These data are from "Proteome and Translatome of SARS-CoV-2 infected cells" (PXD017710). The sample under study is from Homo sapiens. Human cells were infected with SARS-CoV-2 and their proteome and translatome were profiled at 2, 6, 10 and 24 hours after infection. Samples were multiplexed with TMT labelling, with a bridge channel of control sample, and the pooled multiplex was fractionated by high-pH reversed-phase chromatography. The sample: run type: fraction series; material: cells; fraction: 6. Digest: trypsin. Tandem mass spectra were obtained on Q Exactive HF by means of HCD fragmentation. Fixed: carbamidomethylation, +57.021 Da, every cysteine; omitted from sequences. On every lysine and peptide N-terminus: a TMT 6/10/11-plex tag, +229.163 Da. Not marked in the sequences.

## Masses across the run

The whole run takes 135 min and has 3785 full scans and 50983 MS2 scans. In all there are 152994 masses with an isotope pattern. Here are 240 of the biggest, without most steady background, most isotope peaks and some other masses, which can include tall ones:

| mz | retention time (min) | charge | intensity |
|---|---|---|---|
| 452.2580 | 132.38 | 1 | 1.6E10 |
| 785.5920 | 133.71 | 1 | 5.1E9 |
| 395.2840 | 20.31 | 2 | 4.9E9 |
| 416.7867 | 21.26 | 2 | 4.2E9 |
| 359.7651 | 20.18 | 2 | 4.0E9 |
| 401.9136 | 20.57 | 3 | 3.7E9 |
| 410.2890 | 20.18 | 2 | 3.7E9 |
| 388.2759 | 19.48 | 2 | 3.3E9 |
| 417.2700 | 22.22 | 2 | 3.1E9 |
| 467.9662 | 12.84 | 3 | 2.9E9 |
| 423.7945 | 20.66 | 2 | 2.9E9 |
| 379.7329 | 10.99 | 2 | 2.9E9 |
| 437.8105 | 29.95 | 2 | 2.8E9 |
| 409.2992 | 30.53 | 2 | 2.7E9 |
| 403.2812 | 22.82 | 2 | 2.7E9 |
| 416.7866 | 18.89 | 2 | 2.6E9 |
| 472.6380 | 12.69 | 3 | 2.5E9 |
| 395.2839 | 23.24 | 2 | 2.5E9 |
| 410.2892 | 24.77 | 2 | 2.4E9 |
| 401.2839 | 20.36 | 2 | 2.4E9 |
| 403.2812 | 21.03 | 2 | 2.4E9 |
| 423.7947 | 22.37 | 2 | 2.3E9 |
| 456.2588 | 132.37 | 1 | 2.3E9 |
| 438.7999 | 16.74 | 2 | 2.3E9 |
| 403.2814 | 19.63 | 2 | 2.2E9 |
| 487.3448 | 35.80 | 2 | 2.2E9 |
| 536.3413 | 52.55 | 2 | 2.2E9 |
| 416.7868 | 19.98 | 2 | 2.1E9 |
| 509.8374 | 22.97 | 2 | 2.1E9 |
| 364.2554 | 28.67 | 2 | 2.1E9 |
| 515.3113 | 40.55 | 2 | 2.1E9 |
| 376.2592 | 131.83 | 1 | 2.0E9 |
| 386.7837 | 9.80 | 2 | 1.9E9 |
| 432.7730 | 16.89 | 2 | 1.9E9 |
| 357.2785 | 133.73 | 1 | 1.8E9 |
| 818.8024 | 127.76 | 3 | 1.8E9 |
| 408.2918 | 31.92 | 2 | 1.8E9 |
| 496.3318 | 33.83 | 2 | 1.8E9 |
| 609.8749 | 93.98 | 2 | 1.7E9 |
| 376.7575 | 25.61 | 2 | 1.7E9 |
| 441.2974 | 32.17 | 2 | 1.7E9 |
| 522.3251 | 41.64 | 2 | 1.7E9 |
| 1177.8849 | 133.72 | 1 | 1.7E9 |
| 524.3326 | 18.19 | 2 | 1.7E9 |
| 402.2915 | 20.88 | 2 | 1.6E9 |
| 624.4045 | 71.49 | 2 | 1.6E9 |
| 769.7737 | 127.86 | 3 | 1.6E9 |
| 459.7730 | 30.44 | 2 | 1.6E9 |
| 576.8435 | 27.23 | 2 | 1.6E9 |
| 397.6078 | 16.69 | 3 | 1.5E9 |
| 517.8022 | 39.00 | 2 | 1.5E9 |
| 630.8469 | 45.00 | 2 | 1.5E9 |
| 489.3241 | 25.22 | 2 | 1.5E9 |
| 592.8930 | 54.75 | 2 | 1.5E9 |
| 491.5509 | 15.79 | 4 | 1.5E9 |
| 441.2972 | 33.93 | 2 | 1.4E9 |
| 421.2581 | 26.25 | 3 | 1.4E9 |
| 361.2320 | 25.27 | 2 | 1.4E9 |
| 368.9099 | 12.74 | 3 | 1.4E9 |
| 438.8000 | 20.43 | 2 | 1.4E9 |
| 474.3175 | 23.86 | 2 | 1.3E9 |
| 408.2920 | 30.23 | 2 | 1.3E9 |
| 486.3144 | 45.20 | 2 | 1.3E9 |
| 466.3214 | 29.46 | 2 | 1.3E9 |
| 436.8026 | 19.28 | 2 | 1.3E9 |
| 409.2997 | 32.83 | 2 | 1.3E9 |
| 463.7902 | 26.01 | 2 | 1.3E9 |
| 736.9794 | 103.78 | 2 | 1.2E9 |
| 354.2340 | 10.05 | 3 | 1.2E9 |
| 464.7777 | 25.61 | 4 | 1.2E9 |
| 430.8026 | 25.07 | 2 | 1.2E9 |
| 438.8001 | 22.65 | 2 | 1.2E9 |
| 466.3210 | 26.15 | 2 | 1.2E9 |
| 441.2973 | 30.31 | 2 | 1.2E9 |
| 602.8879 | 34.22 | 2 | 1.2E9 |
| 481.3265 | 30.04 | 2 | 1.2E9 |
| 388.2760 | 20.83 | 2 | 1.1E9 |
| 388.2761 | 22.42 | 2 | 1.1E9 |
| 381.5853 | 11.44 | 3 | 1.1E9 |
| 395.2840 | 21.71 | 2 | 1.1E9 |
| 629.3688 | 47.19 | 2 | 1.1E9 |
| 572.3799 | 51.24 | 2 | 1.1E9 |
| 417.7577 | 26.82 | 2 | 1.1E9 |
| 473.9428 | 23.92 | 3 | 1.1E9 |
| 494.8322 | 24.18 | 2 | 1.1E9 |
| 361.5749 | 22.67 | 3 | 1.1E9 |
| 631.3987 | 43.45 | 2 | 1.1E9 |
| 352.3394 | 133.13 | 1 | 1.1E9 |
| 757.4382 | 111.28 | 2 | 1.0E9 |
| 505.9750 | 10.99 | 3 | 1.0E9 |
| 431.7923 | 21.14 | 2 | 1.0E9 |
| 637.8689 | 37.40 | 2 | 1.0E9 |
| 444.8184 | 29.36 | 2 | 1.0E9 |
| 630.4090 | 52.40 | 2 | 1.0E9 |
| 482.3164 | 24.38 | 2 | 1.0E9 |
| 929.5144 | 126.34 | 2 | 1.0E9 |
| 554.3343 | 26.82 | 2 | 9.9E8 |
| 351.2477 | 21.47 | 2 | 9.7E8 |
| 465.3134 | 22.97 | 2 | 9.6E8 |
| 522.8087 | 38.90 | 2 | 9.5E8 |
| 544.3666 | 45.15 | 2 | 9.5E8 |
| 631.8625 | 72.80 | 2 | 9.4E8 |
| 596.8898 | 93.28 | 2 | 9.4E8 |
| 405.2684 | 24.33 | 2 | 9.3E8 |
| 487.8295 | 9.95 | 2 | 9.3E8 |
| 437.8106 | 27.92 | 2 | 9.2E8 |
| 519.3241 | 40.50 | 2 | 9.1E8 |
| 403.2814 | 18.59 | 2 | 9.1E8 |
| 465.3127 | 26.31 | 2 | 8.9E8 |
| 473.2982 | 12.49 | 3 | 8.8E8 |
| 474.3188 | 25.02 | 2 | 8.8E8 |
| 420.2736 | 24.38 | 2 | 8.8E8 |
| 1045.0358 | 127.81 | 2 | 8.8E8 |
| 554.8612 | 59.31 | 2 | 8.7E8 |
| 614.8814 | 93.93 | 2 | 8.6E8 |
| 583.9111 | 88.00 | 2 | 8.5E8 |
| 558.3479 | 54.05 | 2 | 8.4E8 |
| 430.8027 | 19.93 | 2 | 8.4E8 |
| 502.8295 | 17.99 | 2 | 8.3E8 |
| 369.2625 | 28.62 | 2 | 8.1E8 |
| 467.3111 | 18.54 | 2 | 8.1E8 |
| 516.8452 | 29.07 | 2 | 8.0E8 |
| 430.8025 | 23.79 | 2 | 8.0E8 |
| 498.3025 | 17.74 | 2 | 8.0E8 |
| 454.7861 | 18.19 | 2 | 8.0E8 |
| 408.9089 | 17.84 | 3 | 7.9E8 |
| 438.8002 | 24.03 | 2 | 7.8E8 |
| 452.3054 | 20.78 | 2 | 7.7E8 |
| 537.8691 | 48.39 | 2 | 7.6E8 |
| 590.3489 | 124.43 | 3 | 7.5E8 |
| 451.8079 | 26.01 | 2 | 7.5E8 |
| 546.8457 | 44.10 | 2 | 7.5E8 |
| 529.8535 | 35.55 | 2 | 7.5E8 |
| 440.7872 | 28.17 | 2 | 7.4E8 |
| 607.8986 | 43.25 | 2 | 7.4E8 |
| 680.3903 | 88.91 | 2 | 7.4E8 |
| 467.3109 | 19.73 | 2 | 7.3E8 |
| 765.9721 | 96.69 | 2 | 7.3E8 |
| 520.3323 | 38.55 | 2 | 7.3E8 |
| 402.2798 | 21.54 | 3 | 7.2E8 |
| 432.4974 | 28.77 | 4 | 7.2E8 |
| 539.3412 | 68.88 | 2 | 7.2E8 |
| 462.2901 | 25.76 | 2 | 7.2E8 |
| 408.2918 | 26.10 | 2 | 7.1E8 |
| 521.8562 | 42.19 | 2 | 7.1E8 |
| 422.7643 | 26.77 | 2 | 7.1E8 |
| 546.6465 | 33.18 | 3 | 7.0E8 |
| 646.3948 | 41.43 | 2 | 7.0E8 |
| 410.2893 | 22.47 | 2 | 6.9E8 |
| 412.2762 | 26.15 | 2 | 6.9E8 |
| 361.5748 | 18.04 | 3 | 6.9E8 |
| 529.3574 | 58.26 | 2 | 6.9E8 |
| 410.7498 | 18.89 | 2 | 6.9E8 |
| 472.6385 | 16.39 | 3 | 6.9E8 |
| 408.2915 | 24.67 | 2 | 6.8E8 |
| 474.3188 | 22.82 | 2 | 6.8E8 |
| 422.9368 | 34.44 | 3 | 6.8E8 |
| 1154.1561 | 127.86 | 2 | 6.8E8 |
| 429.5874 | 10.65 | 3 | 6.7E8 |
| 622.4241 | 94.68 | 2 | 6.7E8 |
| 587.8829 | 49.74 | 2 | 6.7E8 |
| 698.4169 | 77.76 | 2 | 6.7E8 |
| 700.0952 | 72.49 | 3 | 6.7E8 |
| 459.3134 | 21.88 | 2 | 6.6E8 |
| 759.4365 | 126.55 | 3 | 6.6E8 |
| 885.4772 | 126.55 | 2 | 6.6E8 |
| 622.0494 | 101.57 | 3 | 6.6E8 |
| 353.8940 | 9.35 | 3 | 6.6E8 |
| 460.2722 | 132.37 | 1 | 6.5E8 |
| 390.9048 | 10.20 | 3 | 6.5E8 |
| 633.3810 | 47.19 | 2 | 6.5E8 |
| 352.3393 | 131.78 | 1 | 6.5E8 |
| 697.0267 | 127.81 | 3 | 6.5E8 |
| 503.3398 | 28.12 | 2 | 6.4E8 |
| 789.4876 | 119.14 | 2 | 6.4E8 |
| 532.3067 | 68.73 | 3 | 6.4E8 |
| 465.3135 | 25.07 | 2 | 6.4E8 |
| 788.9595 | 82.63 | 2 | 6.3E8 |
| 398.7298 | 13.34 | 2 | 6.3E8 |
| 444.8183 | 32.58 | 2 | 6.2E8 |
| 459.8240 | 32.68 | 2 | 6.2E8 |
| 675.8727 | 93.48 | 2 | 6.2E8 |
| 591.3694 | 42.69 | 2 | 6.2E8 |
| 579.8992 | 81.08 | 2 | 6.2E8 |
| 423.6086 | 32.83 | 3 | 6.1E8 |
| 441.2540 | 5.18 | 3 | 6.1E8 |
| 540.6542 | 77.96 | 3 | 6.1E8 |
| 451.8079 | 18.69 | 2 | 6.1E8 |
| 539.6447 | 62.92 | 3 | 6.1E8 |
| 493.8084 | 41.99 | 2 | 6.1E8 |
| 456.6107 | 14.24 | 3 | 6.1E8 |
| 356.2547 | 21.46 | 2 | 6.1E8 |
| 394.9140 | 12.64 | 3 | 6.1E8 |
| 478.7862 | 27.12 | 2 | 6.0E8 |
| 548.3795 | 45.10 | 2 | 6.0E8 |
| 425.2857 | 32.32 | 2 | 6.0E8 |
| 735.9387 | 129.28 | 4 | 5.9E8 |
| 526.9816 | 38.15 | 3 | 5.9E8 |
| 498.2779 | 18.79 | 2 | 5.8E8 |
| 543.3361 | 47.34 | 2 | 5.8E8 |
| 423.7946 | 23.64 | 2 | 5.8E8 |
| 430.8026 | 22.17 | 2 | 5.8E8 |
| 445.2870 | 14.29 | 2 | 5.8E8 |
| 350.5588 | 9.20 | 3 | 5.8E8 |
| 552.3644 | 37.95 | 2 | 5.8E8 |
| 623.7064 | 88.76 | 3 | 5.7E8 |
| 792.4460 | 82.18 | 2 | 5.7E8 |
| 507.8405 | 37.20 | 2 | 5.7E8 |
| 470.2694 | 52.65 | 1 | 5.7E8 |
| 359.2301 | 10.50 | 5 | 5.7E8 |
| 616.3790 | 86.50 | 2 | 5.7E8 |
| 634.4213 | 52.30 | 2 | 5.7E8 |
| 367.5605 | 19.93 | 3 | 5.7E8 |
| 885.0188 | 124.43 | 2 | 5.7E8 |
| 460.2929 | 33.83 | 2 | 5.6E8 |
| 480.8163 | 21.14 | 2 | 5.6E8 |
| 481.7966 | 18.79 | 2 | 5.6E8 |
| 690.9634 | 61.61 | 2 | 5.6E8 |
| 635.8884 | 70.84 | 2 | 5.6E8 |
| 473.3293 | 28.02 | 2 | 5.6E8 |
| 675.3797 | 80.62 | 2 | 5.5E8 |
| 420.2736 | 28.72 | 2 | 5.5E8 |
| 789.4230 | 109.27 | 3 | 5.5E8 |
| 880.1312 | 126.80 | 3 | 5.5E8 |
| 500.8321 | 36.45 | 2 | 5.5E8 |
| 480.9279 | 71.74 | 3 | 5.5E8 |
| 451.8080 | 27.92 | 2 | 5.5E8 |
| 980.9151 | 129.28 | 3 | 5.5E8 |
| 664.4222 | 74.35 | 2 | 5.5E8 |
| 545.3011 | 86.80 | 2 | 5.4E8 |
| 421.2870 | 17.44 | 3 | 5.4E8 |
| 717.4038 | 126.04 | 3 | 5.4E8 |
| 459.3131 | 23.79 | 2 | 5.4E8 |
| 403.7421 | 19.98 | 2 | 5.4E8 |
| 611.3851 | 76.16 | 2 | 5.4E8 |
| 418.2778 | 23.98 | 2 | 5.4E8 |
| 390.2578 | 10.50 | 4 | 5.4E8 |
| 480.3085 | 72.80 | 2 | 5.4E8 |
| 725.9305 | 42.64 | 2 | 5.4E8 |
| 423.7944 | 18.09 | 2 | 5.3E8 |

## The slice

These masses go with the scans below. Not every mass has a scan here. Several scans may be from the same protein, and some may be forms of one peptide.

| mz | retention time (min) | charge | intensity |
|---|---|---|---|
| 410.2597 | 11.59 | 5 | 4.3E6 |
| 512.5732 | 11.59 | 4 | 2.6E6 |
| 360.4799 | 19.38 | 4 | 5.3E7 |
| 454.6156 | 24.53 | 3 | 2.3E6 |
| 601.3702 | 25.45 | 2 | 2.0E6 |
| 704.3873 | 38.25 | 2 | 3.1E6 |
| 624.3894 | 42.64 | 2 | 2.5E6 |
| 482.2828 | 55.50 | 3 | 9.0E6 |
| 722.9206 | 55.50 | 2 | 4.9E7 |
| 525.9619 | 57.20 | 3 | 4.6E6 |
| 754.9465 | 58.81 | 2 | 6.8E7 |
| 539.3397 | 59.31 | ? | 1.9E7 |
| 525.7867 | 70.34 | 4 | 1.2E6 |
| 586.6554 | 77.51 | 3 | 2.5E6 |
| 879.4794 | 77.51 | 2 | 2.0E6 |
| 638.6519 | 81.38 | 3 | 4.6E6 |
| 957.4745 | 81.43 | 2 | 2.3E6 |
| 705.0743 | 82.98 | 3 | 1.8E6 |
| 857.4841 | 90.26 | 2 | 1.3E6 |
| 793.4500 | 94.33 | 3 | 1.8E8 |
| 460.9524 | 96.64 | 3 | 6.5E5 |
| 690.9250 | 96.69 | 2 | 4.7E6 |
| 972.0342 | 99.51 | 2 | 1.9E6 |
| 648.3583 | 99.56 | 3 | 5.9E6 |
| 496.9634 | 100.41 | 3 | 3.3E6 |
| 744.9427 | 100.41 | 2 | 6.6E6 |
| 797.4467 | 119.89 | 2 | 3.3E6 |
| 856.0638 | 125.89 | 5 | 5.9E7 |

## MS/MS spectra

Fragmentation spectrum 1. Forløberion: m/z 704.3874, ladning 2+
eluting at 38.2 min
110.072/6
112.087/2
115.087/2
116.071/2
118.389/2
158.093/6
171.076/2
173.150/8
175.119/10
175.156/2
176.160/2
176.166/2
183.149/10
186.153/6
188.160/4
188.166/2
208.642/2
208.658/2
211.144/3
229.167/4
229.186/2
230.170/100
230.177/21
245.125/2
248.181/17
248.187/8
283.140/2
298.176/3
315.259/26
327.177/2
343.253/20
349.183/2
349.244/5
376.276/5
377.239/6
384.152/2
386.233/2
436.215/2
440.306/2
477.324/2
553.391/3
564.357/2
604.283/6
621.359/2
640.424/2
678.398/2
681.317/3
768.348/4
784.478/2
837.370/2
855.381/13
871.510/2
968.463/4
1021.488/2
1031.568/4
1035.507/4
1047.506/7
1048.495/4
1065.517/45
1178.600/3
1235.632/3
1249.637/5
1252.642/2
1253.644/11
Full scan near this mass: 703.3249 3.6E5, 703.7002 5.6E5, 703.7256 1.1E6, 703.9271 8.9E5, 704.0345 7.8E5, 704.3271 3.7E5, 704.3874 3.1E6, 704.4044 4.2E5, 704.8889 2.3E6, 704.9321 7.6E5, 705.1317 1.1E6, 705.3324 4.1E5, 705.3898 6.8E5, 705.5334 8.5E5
Labelled peaks:
175.12,y(1) +R
349.18,y(3) +SS
436.22,y(4) +S
681.32,y(7) +GST
768.35,y(8) +S
855.38,y(9) +S
968.46,y(10) +I
1065.52,y(11) +P
343.25,b(1) +L
440.31,b(2) +P
553.39,b(3) +I
640.42,b(4) +S
784.48,b(6) +SG
871.51,b(7) +S
158.09,y(1)-17
245.13,y(2)-17
837.37,y(9)-18
1047.51,y(11)-18
1048.50,y(11)-17
315.26,a(1)
298.18,int(PIS)
112.09,immonium R-17
230.17,whole tag
First choice: LPISSGSTSSSR, 0.99

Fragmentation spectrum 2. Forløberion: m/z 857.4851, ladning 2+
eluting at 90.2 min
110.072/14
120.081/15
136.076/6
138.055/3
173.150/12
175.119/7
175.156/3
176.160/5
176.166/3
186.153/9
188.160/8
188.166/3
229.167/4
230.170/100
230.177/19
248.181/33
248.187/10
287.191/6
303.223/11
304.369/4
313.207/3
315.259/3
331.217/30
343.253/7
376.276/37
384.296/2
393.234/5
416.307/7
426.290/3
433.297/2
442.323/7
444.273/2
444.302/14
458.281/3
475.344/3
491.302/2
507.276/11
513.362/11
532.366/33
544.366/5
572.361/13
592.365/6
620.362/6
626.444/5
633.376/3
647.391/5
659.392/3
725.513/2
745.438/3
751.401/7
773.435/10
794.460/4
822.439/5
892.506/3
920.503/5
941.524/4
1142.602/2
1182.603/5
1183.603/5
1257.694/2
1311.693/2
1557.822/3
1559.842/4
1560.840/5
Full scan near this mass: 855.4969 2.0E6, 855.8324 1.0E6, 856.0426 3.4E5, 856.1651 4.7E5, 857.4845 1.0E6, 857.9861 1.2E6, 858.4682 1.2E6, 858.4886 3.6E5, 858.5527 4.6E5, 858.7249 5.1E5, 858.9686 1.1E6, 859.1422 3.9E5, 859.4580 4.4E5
Labelled peaks:
376.28,y(1) +K
475.34,y(2) +V
532.37,y(3) +G
647.39,y(4) +D
794.46,y(5) +F
941.52,y(6) +F
1142.60,y(8) +SN
331.22,b(1) +T
444.30,b(2) +I
572.36,b(3) +Q
659.39,b(4) +S
773.44,b(5) +N
920.50,b(6) +F
1182.60,b(8) +FD
426.29,b(2)-18
303.22,a(1)
416.31,a(2)
544.37,a(3)
745.44,a(5)
892.51,a(6)
120.08,immonium F
230.17,whole tag
1183.60,b(8) 13C
First choice: TIQSNFFDGVK, 0.99
Likely co-fragmented peptide: YNIMAFNAADK [z=2] - y(2) 491.30, b(2) 507.28, b(3) 620.36, y(4) 633.38, b(4) 751.40, b(5) 822.44

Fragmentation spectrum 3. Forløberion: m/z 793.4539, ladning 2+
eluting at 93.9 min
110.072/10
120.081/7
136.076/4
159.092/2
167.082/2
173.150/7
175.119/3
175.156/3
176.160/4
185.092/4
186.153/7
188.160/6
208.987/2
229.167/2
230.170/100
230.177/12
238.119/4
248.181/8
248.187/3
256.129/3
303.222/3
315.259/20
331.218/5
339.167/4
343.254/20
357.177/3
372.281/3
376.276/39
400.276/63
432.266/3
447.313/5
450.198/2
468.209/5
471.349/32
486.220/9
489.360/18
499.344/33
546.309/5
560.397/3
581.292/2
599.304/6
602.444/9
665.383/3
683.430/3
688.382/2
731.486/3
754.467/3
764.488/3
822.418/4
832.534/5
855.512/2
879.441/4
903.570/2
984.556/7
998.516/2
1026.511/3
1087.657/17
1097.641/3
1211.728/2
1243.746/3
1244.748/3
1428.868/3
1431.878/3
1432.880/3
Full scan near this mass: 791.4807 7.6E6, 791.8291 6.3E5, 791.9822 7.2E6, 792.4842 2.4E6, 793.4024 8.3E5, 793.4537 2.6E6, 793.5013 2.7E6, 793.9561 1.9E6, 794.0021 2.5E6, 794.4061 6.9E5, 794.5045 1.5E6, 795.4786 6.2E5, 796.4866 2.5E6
Labelled peaks:
376.28,y(1) +K
447.31,y(2) +A
560.40,y(3) +L
764.49,y(5) +GF
331.22,b(1) +T
432.27,b(2) +T
546.31,b(3) +N
822.42,b(5) +FE
879.44,b(6) +G
1026.51,b(7) +F
303.22,a(1)
998.52,a(7)
120.08,immonium F
230.17,whole tag
First choice: TTNFEGFLAK, 0.90
Likely co-fragmented peptide: IGVPSATEIIK [z=2] - b(2) 400.28, y(2) 489.36, b(3) 499.34, y(3) 602.44, b(5) 683.43, y(4) 731.49, b(6) 754.47, y(5) 832.53, b(7) 855.51, y(6) 903.57, b(8) 984.56, y(8) 1087.66, b(9) 1097.64, y(10) 1243.75

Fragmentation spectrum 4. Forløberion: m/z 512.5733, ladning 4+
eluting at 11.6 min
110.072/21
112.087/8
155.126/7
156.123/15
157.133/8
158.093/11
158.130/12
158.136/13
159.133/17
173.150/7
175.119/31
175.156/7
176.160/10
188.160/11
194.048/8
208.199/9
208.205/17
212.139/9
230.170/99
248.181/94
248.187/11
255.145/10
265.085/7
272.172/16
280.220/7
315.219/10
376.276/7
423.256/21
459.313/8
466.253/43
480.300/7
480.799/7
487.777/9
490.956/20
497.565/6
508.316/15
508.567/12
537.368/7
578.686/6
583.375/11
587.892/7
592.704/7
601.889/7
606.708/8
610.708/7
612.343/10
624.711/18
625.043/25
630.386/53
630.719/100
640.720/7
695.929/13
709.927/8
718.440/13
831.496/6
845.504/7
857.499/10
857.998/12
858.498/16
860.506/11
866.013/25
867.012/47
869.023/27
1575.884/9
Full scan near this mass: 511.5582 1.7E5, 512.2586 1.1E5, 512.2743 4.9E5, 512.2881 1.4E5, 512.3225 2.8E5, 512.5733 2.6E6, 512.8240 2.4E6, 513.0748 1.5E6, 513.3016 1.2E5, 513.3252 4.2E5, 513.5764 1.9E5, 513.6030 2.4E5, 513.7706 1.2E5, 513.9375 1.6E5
Labelled peaks:
175.12,y(1) +R
272.17,y(2) +P
315.22,y(3)(2+) +K
845.50,y(5) +SE
423.26,y(5)(2+)
487.78,y(6)(2+) +E
537.37,b(3)(2+) +KKE
601.89,b(4)(2+) +E
709.93,b(6)(2+) +SE
592.70,b(7)(3+) +K
158.09,y(1)-17
255.15,y(2)-17
508.32,precursor-17(4+)
112.09,immonium R-17
230.17,whole tag
508.57,precursor-17(4+) 13C
First choice: KKEESEKPR, 0.90

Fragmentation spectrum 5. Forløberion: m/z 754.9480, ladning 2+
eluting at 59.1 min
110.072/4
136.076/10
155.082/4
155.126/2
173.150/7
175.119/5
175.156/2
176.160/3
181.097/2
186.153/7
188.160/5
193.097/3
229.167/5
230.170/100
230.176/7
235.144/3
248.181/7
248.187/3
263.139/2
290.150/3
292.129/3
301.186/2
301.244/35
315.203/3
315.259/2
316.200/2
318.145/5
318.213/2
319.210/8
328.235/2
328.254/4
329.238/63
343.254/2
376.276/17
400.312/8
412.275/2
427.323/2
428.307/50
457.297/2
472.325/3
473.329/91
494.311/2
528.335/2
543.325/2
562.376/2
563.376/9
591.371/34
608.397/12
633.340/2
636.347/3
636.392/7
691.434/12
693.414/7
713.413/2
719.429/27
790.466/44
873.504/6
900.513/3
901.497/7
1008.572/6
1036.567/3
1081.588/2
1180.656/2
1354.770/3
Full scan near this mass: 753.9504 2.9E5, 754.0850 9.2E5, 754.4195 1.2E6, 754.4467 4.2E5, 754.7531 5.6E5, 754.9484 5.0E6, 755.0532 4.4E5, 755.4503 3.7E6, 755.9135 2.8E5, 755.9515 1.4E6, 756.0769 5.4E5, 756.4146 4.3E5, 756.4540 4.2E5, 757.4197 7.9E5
Labelled peaks:
376.28,y(1) +K
473.33,y(2) +P
636.39,y(3) +Y
693.41,y(4) +G
790.47,y(5) +P
1081.59,y(7) +YQ
1180.66,y(8) +V
329.24,b(1) +V
428.31,b(2) +V
591.37,b(3) +Y
719.43,b(4) +Q
873.50,b(6) +PG
1036.57,b(7) +Y
901.50,y(6)-17
301.24,a(1)
400.31,a(2)
563.38,a(3)
691.43,a(4)
1008.57,a(7)
155.08,int(PG)
235.14,int(VY-28)
263.14,int(VY)
292.13,int(YQ)
318.15,int(PGY)
136.08,immonium Y
230.17,whole tag
First choice: VVYQPGYPK, 0.99

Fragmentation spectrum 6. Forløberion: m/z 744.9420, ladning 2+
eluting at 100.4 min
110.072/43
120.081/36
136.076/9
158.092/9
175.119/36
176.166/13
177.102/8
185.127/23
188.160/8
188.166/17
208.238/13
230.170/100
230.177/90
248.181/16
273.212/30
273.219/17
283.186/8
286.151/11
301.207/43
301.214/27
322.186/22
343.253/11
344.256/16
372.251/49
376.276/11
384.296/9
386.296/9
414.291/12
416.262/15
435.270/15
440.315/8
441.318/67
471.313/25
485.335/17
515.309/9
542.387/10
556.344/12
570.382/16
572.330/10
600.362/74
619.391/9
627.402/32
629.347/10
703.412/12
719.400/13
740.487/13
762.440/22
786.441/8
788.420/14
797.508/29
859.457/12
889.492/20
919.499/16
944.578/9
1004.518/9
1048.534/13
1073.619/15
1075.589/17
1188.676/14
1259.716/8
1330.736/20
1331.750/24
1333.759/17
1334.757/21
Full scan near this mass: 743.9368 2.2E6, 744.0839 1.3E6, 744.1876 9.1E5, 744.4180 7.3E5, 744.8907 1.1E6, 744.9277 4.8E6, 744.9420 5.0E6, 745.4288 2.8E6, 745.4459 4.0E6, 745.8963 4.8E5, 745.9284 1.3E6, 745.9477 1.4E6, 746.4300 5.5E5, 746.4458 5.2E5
Labelled peaks:
175.12,y(1) +R
416.26,y(3) +LQ
919.50,y(8)
1075.59,y(10) +GV
1188.68,y(11) +I
301.21,b(1) +A
414.29,b(2) +I
471.31,b(3) +G
570.38,b(4) +V
627.40,b(5) +G
740.49,b(6) +L
797.51,b(7) +G
944.58,b(8) +F
1073.62,b(9) +E
158.09,y(1)-17
286.15,y(2)-17
273.21,a(1)
386.30,a(2)
542.39,a(4)
120.08,immonium F
230.17,whole tag
First choice: AIGVGLGFELQR, 0.99

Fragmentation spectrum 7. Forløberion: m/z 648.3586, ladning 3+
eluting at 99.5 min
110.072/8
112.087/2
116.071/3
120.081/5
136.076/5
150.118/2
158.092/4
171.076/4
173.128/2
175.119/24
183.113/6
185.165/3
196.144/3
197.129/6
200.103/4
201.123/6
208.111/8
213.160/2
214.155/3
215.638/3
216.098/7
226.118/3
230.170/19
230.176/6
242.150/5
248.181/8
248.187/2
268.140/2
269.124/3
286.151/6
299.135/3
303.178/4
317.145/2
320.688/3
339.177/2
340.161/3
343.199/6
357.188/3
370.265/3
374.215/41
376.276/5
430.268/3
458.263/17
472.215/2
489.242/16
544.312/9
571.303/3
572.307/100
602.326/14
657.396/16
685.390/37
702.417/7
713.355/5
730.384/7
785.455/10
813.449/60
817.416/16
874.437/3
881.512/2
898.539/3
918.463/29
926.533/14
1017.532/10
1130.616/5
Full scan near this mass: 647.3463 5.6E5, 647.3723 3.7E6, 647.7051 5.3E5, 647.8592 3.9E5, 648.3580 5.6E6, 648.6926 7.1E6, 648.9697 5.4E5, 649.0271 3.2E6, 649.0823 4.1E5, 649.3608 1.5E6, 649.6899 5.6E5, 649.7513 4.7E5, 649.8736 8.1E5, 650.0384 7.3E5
Labelled peaks:
175.12,y(1) +R
303.18,y(2) +Q
374.22,y(3) +A
489.24,y(4) +D
602.33,y(5) +I
730.38,y(6) +Q
817.42,y(7) +S
918.46,y(8) +T
1017.53,y(9) +V
1130.62,y(10) +L
458.26,b(2) +PM
572.31,b(3) +N
685.39,b(4) +I
813.45,b(5) +Q
926.53,b(6) +L
158.09,y(1)-17
286.15,y(2)-17
357.19,y(3)-17
472.22,y(4)-17
713.36,y(6)-17
430.27,a(2)
544.31,a(3)
657.40,a(4)
785.46,a(5)
898.54,a(6)
173.13,int(VT-28)
183.11,int(VT-18)
185.17,int(LV-28)
200.10,int(AQ)
201.12,int(VT)
213.16,int(LV)
214.16,int(IQ-28)
216.10,int(SQ)
242.15,int(IQ)
299.14,int(TSQ-18)
317.15,int(TSQ)
112.09,immonium R-17
230.17,whole tag
First choice: PMNIQLVTSQIDAQR, 0.99

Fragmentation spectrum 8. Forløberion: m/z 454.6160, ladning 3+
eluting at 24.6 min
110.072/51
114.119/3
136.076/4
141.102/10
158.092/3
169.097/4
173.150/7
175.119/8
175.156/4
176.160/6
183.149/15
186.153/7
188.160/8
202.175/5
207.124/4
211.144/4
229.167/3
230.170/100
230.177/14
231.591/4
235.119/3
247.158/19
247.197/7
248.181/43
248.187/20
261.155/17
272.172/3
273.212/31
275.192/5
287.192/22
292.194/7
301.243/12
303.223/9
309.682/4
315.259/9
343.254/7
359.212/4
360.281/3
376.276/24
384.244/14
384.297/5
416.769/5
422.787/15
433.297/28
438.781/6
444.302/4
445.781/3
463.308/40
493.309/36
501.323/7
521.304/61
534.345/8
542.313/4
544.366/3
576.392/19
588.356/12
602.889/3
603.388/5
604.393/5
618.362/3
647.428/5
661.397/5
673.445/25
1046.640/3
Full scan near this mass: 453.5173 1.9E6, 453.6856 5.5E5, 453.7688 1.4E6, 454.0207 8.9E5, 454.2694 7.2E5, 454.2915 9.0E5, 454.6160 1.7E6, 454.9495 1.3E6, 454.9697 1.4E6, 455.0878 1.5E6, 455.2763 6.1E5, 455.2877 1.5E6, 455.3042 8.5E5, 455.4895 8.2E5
Labelled peaks:
376.28,y(1) +K
463.31,y(2) +S
576.39,y(3) +L
673.45,y(4) +P
287.19,b(1) +G
384.24,b(2) +P
521.30,b(3) +H
261.16,b(3)(2+)
618.36,b(4) +P
309.68,b(4)(2+)
493.31,a(3)
110.07,immonium H
230.17,whole tag
First choice: GPHPAPLSK, 0.99

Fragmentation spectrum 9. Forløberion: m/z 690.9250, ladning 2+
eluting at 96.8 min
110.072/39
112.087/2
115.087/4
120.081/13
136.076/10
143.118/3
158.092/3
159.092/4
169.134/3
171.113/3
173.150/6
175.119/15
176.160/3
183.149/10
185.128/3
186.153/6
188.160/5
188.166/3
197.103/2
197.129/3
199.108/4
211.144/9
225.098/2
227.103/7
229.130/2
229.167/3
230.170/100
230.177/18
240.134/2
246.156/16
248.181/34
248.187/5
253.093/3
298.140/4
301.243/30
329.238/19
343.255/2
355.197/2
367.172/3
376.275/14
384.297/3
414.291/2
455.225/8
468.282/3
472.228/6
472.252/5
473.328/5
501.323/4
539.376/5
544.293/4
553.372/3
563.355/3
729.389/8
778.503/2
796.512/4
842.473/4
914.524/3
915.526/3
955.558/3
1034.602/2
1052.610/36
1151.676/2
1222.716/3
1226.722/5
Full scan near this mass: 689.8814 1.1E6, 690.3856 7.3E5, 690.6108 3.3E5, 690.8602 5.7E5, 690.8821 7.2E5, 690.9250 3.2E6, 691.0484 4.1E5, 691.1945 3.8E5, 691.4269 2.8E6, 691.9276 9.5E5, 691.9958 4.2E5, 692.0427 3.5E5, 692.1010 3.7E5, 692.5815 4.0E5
Labelled peaks:
175.12,y(1) +R
246.16,y(2) +A
472.25,y(4) +PE
729.39,y(7) +GSL
842.47,y(8) +I
955.56,y(9) +L
1052.61,y(10) +P
329.24,b(1) +V
539.38,b(3) +PL
796.51,b(6) +IGS
158.09,y(1)-17
229.13,y(2)-17
455.23,y(4)-17
1034.60,y(10)-18
778.50,b(6)-18
301.24,a(1)
298.14,int(PEA)
355.20,int(GSLP)
468.28,int(PLIGS)
112.09,immonium R-17
230.17,whole tag
First choice: VPLIGSLPEAR, 0.99

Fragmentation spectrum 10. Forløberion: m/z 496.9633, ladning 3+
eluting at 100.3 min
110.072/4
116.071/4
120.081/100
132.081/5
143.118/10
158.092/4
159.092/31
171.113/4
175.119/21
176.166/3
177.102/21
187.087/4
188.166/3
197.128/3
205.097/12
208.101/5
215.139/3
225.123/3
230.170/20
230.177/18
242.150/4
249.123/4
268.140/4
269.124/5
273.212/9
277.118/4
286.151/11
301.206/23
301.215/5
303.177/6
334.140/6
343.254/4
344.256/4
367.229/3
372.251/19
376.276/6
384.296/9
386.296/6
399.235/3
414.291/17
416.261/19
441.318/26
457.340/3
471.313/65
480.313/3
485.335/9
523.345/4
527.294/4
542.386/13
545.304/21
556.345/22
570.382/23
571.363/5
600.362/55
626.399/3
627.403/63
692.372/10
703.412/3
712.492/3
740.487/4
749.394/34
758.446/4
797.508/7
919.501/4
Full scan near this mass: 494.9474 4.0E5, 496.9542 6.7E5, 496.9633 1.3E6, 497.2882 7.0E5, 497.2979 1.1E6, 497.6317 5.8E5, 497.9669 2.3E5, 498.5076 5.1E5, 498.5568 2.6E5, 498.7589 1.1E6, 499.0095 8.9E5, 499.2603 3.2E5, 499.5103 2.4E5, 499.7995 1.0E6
The same neutral mass as scan 6, at another charge and at about the same time. The peaks in common include that scan's b(3), b(4), b(5), b(6), b(7), y(1), y(3) and y(8).
Labelled peaks:
175.12,y(1) +R
303.18,y(2) +Q
416.26,y(3) +L
545.30,y(4) +E
692.37,y(5) +F
749.39,y(6) +G
919.50,y(8) +GL
301.21,b(1) +A
414.29,b(2) +I
471.31,b(3) +G
570.38,b(4) +V
627.40,b(5) +G
740.49,b(6) +L
797.51,b(7) +G
158.09,y(1)-17
286.15,y(2)-17
399.24,y(3)-17
527.29,y(4)-18
273.21,a(1)
386.30,a(2)
542.39,a(4)
712.49,a(6)
143.12,int(IG-28)
171.11,int(IG)
177.10,int(GF-28)
205.10,int(GF)
242.15,int(LQ)
249.12,int(FE-28)
277.12,int(FE)
334.14,int(GFE)
120.08,immonium F
230.17,whole tag
First choice: AIGVGLGFELQR, 0.99

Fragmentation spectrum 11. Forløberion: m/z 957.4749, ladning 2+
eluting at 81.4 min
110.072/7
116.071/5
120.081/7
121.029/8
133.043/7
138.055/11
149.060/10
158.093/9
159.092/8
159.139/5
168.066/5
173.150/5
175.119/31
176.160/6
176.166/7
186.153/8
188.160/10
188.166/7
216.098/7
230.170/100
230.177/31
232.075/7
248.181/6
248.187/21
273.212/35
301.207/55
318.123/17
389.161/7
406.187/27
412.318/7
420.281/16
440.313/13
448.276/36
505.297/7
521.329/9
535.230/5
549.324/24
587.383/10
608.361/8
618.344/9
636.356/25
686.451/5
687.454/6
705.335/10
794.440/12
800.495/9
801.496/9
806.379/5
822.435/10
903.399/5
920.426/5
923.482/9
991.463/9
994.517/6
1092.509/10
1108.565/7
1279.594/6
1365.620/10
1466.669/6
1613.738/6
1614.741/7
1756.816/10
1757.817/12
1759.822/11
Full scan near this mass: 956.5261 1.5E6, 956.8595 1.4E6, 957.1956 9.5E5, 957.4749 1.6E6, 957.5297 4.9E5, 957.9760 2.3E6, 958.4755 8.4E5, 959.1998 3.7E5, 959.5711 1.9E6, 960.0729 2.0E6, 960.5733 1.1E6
Labelled peaks:
175.12,y(1) +R
406.19,y(3) +AC
535.23,y(4) +E
705.34,y(6) +GI
806.38,y(7) +T
920.43,y(8) +N
991.46,y(9) +A
1092.51,y(10) +T
1365.62,y(12) +SW
1466.67,y(13) +T
1613.74,y(14) +F
301.21,b(1) +A
448.28,b(2) +F
549.32,b(3) +T
636.36,b(4) +S
822.44,b(5) +W
923.48,b(6) +T
994.52,b(7) +A
1108.57,b(8) +N
158.09,y(1)-17
318.12,y(2)-17
389.16,y(3)-17
903.40,y(8)-17
618.34,b(4)-18
273.21,a(1)
420.28,a(2)
521.33,a(3)
608.36,a(4)
794.44,a(5)
216.10,int(NT)
232.08,int(AC)
120.08,immonium F
133.04,immonium C(cam)
159.09,immonium W
230.17,whole tag
1614.74,y(14) 13C
First choice: AFTSWTANTGIEACR, 0.99

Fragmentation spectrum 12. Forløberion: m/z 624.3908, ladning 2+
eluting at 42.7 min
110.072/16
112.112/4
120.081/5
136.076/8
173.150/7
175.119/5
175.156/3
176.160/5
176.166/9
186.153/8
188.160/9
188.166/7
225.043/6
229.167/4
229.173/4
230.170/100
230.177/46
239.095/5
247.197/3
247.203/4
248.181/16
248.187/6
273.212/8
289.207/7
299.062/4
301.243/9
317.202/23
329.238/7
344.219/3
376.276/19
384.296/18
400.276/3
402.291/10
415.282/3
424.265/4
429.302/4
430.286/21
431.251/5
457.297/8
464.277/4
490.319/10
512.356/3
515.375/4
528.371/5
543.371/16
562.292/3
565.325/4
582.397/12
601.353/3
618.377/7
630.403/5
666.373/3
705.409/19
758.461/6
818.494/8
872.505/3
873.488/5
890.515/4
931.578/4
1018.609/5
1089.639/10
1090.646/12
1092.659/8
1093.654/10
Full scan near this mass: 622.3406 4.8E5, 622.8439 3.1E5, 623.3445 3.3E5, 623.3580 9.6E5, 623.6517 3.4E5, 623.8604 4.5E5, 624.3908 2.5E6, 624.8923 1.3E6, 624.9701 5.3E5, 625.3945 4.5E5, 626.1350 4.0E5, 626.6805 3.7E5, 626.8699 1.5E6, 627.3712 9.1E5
Labelled peaks:
376.28,y(1) +K
490.32,y(2) +N
618.38,y(3) +Q
705.41,y(4) +S
818.49,y(5) +L
931.58,y(6) +L
317.20,b(1) +S
430.29,b(2) +L
543.37,b(3) +L
630.40,b(4) +S
758.46,b(5) +Q
872.51,b(6) +N
601.35,y(3)-17
289.21,a(1)
402.29,a(2)
515.38,a(3)
230.17,whole tag
First choice: SLLSQNK, 0.99

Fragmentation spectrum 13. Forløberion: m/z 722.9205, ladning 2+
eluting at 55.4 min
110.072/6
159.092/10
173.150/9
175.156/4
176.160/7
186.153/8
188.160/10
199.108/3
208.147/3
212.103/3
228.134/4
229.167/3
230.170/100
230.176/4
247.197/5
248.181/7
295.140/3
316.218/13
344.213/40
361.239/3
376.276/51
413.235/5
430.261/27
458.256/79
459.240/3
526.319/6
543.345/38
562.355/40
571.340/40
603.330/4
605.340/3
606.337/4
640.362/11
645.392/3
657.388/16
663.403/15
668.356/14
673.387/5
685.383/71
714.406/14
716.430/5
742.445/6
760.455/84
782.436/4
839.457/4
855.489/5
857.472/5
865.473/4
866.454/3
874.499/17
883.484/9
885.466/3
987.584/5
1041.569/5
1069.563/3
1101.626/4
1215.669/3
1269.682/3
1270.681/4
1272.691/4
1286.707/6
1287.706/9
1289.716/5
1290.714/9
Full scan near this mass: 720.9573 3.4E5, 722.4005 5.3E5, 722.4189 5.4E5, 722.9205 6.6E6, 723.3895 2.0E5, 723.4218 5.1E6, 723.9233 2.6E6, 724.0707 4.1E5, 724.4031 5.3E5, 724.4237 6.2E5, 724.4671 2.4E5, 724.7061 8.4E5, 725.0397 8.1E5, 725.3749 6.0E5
Labelled peaks:
376.28,y(1) +K
562.36,y(2) +W
663.40,y(3) +T
760.46,y(4) +P
874.50,y(5) +N
987.58,y(6) +L
1101.63,y(7) +N
344.21,b(1) +N
458.26,b(2) +N
571.34,b(3) +L
685.38,b(4) +N
782.44,b(5) +P
883.48,b(6) +T
1069.56,b(7) +W
645.39,y(3)-18
742.45,y(4)-18
857.47,y(5)-17
668.36,b(4)-17
865.47,b(6)-18
866.45,b(6)-17
316.22,a(1)
430.26,a(2)
543.35,a(3)
657.39,a(4)
855.49,a(6)
1041.57,a(7)
714.41,precursor-17(2+)
199.11,int(PT)
212.10,int(NP)
228.13,int(NL)
159.09,immonium W
230.17,whole tag
First choice: NNLNPTWK, 0.99

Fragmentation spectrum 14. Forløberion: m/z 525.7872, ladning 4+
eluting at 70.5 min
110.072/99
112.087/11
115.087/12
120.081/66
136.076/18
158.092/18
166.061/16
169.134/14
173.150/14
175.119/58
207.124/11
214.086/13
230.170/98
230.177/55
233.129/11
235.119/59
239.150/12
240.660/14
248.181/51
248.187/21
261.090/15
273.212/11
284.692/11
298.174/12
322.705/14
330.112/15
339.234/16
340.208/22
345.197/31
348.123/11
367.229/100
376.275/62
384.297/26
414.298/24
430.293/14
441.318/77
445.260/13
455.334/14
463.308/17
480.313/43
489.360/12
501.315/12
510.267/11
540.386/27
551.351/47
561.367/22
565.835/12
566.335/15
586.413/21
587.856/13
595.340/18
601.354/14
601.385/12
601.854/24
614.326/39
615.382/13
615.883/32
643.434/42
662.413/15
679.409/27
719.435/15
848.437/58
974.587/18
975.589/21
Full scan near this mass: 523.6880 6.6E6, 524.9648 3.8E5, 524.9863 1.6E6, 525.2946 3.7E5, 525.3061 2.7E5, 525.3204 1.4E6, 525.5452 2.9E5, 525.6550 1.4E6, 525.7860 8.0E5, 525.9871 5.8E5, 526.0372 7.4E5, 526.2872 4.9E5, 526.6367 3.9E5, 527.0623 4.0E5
Labelled peaks:
175.12,y(1) +R
614.33,y(6)
848.44,y(8) +PH
367.23,b(1) +H
480.31,b(2) +L
240.66,b(2)(2+)
551.35,b(3) +A
679.41,b(4) +Q
340.21,b(4)(2+)
158.09,y(1)-17
510.27,y(5)-17
339.23,a(1)
298.17,int(SIP)
330.11,int(MES-18)
348.12,int(MES)
110.07,immonium H
112.09,immonium R-17
230.17,whole tag
First choice: HLAQLMESIPHSPGPTR, 0.90

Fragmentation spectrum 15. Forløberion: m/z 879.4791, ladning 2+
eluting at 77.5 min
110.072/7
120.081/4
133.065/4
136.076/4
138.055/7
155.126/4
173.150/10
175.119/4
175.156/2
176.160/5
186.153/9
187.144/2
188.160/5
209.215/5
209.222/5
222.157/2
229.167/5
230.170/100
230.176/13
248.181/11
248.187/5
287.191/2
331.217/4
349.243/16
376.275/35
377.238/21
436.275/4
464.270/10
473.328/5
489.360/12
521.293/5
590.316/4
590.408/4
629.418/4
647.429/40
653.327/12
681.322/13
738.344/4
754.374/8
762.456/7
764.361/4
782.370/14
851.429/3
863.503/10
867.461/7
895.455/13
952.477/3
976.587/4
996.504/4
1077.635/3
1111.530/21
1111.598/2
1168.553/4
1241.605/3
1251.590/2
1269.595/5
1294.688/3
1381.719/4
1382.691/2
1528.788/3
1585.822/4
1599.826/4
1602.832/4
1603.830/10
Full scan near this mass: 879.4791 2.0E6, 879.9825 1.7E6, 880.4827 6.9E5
Labelled peaks:
376.28,y(1) +K
489.36,y(2) +L
590.41,y(3) +T
647.43,y(4) +G
762.46,y(5) +D
863.50,y(6) +T
976.59,y(7) +L
1077.64,y(8) +T
1294.69,y(10) +GC
1381.72,y(11) +S
377.24,b(1) +F
464.27,b(2) +S
521.29,b(3) +G
681.32,b(4) +C
782.37,b(5) +T
895.46,b(6) +L
996.50,b(7) +T
1111.53,b(8) +D
1168.55,b(9) +G
1269.60,b(10) +T
1382.69,b(11) +L
629.42,y(4)-18
764.36,b(5)-18
1251.59,b(10)-18
349.24,a(1)
436.28,a(2)
653.33,a(4)
754.37,a(5)
867.46,a(6)
1241.61,a(10)
120.08,immonium F
230.17,whole tag
First choice: FSGCTLTDGTLK, 0.99

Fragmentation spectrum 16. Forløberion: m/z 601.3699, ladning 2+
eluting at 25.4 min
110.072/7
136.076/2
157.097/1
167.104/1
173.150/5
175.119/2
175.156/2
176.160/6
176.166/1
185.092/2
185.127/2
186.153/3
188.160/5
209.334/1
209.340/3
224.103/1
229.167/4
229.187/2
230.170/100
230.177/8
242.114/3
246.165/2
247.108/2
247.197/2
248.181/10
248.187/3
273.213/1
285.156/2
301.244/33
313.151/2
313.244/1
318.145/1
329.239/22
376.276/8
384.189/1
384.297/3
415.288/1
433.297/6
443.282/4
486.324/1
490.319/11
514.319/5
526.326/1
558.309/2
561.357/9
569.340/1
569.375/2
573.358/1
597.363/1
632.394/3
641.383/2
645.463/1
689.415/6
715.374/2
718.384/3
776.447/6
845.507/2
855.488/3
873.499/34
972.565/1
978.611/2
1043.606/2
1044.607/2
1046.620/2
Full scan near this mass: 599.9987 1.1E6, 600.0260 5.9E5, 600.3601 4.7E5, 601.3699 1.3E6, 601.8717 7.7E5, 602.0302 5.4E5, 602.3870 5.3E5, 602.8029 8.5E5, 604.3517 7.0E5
Labelled peaks:
376.28,y(1) +K
433.30,y(2) +G
490.32,y(3) +G
561.36,y(4) +A
632.39,y(5) +A
689.42,y(6) +G
776.45,y(7) +S
873.50,y(8) +P
329.24,b(1) +V
641.38,b(5)
415.29,y(2)-18
855.49,y(8)-18
301.24,a(1)
224.10,int(PSG-18)
242.11,int(PSG)
313.15,int(PSGA)
384.19,int(PSGAA)
230.17,whole tag
First choice: VPSGAAGGK, 0.99

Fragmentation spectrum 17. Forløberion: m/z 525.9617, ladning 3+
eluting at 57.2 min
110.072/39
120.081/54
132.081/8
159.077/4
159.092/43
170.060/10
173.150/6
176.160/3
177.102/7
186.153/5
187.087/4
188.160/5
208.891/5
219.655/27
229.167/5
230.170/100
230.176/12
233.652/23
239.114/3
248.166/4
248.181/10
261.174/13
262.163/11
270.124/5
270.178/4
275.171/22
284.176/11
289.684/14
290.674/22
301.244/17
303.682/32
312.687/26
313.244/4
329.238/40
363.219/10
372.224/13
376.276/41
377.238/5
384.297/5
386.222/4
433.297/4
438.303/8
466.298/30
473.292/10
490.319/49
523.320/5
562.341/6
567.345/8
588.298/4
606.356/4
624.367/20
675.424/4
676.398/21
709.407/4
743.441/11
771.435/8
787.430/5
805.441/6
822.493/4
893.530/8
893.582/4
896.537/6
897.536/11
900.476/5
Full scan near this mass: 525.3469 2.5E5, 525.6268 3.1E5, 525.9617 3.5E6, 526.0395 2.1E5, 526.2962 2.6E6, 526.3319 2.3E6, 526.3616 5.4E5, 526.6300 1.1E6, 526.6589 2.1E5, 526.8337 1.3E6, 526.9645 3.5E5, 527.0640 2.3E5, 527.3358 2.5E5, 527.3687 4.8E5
Labelled peaks:
376.28,y(1) +K
490.32,y(2) +N
676.40,y(3) +W
805.44,y(4) +E
329.24,b(1) +V
466.30,b(2) +H
233.65,b(2)(2+)
567.35,b(3) +T
284.18,b(3)(2+)
624.37,b(4) +G
312.69,b(4)(2+)
771.44,b(5) +F
386.22,b(5)(2+)
900.48,b(6) +E
473.29,y(2)-17
787.43,y(4)-18
275.17,b(3)-18(2+)
606.36,b(4)-18
303.68,b(4)-18(2+)
301.24,a(1)
438.30,a(2)
743.44,a(5)
159.08,int(TG)
239.11,int(HT)
110.07,immonium H
120.08,immonium F
159.09,immonium W
230.17,whole tag
First choice: VHTGFEWNK, 0.99

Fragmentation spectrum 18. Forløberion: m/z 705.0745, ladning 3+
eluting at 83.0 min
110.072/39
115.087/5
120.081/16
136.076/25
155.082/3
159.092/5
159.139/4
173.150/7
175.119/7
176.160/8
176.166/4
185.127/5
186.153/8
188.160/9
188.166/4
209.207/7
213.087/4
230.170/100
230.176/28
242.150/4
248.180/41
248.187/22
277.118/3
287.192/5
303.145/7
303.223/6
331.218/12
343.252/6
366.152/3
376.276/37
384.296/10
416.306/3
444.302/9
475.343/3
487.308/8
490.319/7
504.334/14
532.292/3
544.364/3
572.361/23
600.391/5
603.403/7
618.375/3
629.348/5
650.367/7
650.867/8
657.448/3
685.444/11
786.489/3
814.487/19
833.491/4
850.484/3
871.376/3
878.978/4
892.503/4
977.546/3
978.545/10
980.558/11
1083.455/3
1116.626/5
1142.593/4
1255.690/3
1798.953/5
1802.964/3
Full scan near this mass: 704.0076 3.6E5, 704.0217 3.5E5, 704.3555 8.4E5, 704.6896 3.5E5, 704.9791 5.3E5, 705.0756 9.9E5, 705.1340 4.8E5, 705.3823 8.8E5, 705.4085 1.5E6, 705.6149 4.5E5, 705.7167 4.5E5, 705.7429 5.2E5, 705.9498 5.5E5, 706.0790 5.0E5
Labelled peaks:
376.28,y(1) +K
504.33,y(2) +Q
603.40,y(3) +V
833.49,y(5) +ET
980.56,y(6) +F
650.37,y(8)(2+) +YR
331.22,b(1) +T
444.30,b(2) +L
572.36,b(3) +Q
685.44,b(4) +L
814.49,b(5) +E
977.55,b(6) +Y
487.31,y(2)-17
1116.63,b(7)-17
303.22,a(1)
416.31,a(2)
544.36,a(3)
657.45,a(4)
786.49,a(5)
120.08,immonium F
136.08,immonium Y
230.17,whole tag
650.87,y(8)(2+) 13C
First choice: TLQLEYRFETVQK, 0.99

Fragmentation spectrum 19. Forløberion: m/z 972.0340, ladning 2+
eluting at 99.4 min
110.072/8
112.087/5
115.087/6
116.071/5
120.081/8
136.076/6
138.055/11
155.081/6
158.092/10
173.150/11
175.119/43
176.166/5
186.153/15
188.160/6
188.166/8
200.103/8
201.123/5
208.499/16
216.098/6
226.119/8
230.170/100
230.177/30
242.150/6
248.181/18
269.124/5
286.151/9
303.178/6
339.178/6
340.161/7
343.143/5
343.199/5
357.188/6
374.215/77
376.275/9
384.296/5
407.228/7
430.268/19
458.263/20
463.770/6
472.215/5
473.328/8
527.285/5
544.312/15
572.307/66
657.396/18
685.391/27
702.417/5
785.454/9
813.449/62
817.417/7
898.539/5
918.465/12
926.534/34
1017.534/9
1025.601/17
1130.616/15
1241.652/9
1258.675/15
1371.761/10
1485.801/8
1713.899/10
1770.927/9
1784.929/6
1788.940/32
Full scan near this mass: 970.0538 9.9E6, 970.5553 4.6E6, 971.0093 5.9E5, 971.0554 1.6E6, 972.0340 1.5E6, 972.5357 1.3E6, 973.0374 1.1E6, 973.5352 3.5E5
The same neutral mass as scan 7, in a different charge state and at about the same time. Shared peaks include that scan's b(6), y(1), y(2), y(3), y(7), y(8), y(9) and y(10).
Labelled peaks:
175.12,y(1) +R
303.18,y(2) +Q
374.22,y(3) +A
817.42,y(7)
918.47,y(8) +T
1017.53,y(9) +V
1130.62,y(10) +L
1258.68,y(11) +Q
1371.76,y(12) +I
1485.80,y(13) +N
458.26,b(2) +PM
572.31,b(3) +N
685.39,b(4) +I
813.45,b(5) +Q
926.53,b(6) +L
1025.60,b(7) +V
158.09,y(1)-17
286.15,y(2)-17
357.19,y(3)-17
472.22,y(4)-17
1241.65,y(11)-17
430.27,a(2)
544.31,a(3)
657.40,a(4)
785.45,a(5)
898.54,a(6)
200.10,int(AQ)
201.12,int(VT)
216.10,int(SQ)
242.15,int(IQ)
112.09,immonium R-17
230.17,whole tag
First choice: PMNIQLVTSQIDAQR, 0.99

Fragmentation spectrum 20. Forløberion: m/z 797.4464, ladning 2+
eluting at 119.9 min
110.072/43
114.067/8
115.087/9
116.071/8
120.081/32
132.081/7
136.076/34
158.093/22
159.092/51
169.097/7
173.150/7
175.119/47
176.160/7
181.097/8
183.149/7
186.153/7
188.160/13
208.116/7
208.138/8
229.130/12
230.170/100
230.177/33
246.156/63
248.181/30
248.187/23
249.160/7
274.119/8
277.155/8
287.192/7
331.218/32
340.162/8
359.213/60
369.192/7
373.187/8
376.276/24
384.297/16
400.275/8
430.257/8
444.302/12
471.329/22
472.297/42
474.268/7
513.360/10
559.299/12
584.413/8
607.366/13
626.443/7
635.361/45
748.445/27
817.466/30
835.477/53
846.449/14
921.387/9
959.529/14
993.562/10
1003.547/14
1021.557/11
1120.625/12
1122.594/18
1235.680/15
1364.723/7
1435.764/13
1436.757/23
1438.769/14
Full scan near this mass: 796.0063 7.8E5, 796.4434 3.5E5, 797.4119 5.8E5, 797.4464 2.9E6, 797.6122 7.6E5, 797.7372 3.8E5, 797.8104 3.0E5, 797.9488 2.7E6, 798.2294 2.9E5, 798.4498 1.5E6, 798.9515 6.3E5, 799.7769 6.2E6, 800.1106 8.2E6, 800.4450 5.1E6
Labelled peaks:
175.12,y(1) +R
246.16,y(2) +A
474.27,y(4) +VE
846.45,y(7) +SWV
959.53,y(8) +L
1122.59,y(9) +Y
1235.68,y(10) +L
359.21,b(1) +E
472.30,b(2) +L
635.36,b(3) +Y
748.45,b(4) +L
835.48,b(5) +S
1021.56,b(6) +W
1120.63,b(7) +V
158.09,y(1)-17
229.13,y(2)-17
817.47,b(5)-18
1003.55,b(6)-18
331.22,a(1)
444.30,a(2)
607.37,a(3)
993.56,a(6)
249.16,int(LY-28)
274.12,int(SW)
277.16,int(LY)
373.19,int(SWV)
136.08,immonium Y
159.09,immonium W
230.17,whole tag
First choice: ELYLSWVVEAR, 0.99

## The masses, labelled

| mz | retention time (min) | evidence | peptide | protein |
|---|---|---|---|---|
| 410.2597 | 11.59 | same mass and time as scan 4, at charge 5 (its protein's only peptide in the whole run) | KKEESEKPR | CBX1 (rests on one peptide) |
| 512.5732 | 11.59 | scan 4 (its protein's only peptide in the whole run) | KKEESEKPR | CBX1 (rests on one peptide) |
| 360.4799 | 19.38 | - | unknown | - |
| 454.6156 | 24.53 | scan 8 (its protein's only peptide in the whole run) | GPHPAPLSK | CDK5RAP2 (rests on one peptide) |
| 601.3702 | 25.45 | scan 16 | VPSGAAGGK | SCRIB |
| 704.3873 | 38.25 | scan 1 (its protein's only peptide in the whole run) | LPISSGSTSSSR | ADGRG1 (rests on one peptide) |
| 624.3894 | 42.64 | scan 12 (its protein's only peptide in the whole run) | SLLSQNK | LTN1 (rests on one peptide) |
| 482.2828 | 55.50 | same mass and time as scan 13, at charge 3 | NNLNPTWK | CPNE1 |
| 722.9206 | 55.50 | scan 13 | NNLNPTWK | CPNE1 |
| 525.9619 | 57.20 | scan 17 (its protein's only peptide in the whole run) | VHTGFEWNK | CACTIN (rests on one peptide) |
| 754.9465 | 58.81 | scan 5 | VVYQPGYPK | SKIC3 |
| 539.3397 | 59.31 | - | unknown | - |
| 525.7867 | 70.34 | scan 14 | HLAQLMESIPHSPGPTR | QPCTL |
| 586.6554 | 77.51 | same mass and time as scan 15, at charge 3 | FSGCTLTDGTLK | VPS53 |
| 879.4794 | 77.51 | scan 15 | FSGCTLTDGTLK | VPS53 |
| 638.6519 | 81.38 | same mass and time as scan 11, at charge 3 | AFTSWTANTGIEACR | ACOX1 |
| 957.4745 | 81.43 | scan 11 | AFTSWTANTGIEACR | ACOX1 |
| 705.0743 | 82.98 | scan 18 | TLQLEYRFETVQK | CPNE1 |
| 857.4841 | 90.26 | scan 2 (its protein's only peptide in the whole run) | TIQSNFFDGVK | SYNJ2 (rests on one peptide) |
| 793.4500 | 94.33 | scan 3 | TTNFEGFLAK | VPS53 |
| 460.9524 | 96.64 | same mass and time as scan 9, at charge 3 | VPLIGSLPEAR | QPCTL |
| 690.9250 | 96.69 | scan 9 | VPLIGSLPEAR | QPCTL |
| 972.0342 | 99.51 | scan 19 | PMNIQLVTSQIDAQR | ALYREF |
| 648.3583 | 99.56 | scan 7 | PMNIQLVTSQIDAQR | ALYREF |
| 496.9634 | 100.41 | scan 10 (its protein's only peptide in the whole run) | AIGVGLGFELQR | AASDHPPT (rests on one peptide) |
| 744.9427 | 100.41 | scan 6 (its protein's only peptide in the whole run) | AIGVGLGFELQR | AASDHPPT (rests on one peptide) |
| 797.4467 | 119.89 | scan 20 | ELYLSWVVEAR | POR |
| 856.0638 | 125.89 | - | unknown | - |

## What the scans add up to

- Scans 3 and 15: 2 peptides of Vacuolar protein sorting-associated protein 53 homolog (VPS53, Q5VIR6). These scans cover residues 351-360 and 362-373 of its 832 residues.
- Scans 9 and 14: 2 peptides of Glutaminyl-peptide cyclotransferase-like protein (QPCTL, Q9NXS2). These scans cover residues 70-80 and 242-258 of its 382 residues.
- Scans 13 and 18: 2 peptides of Copine-1 (CPNE1, Q99829). These scans cover residues 61-73 and 183-190 of its 537 residues.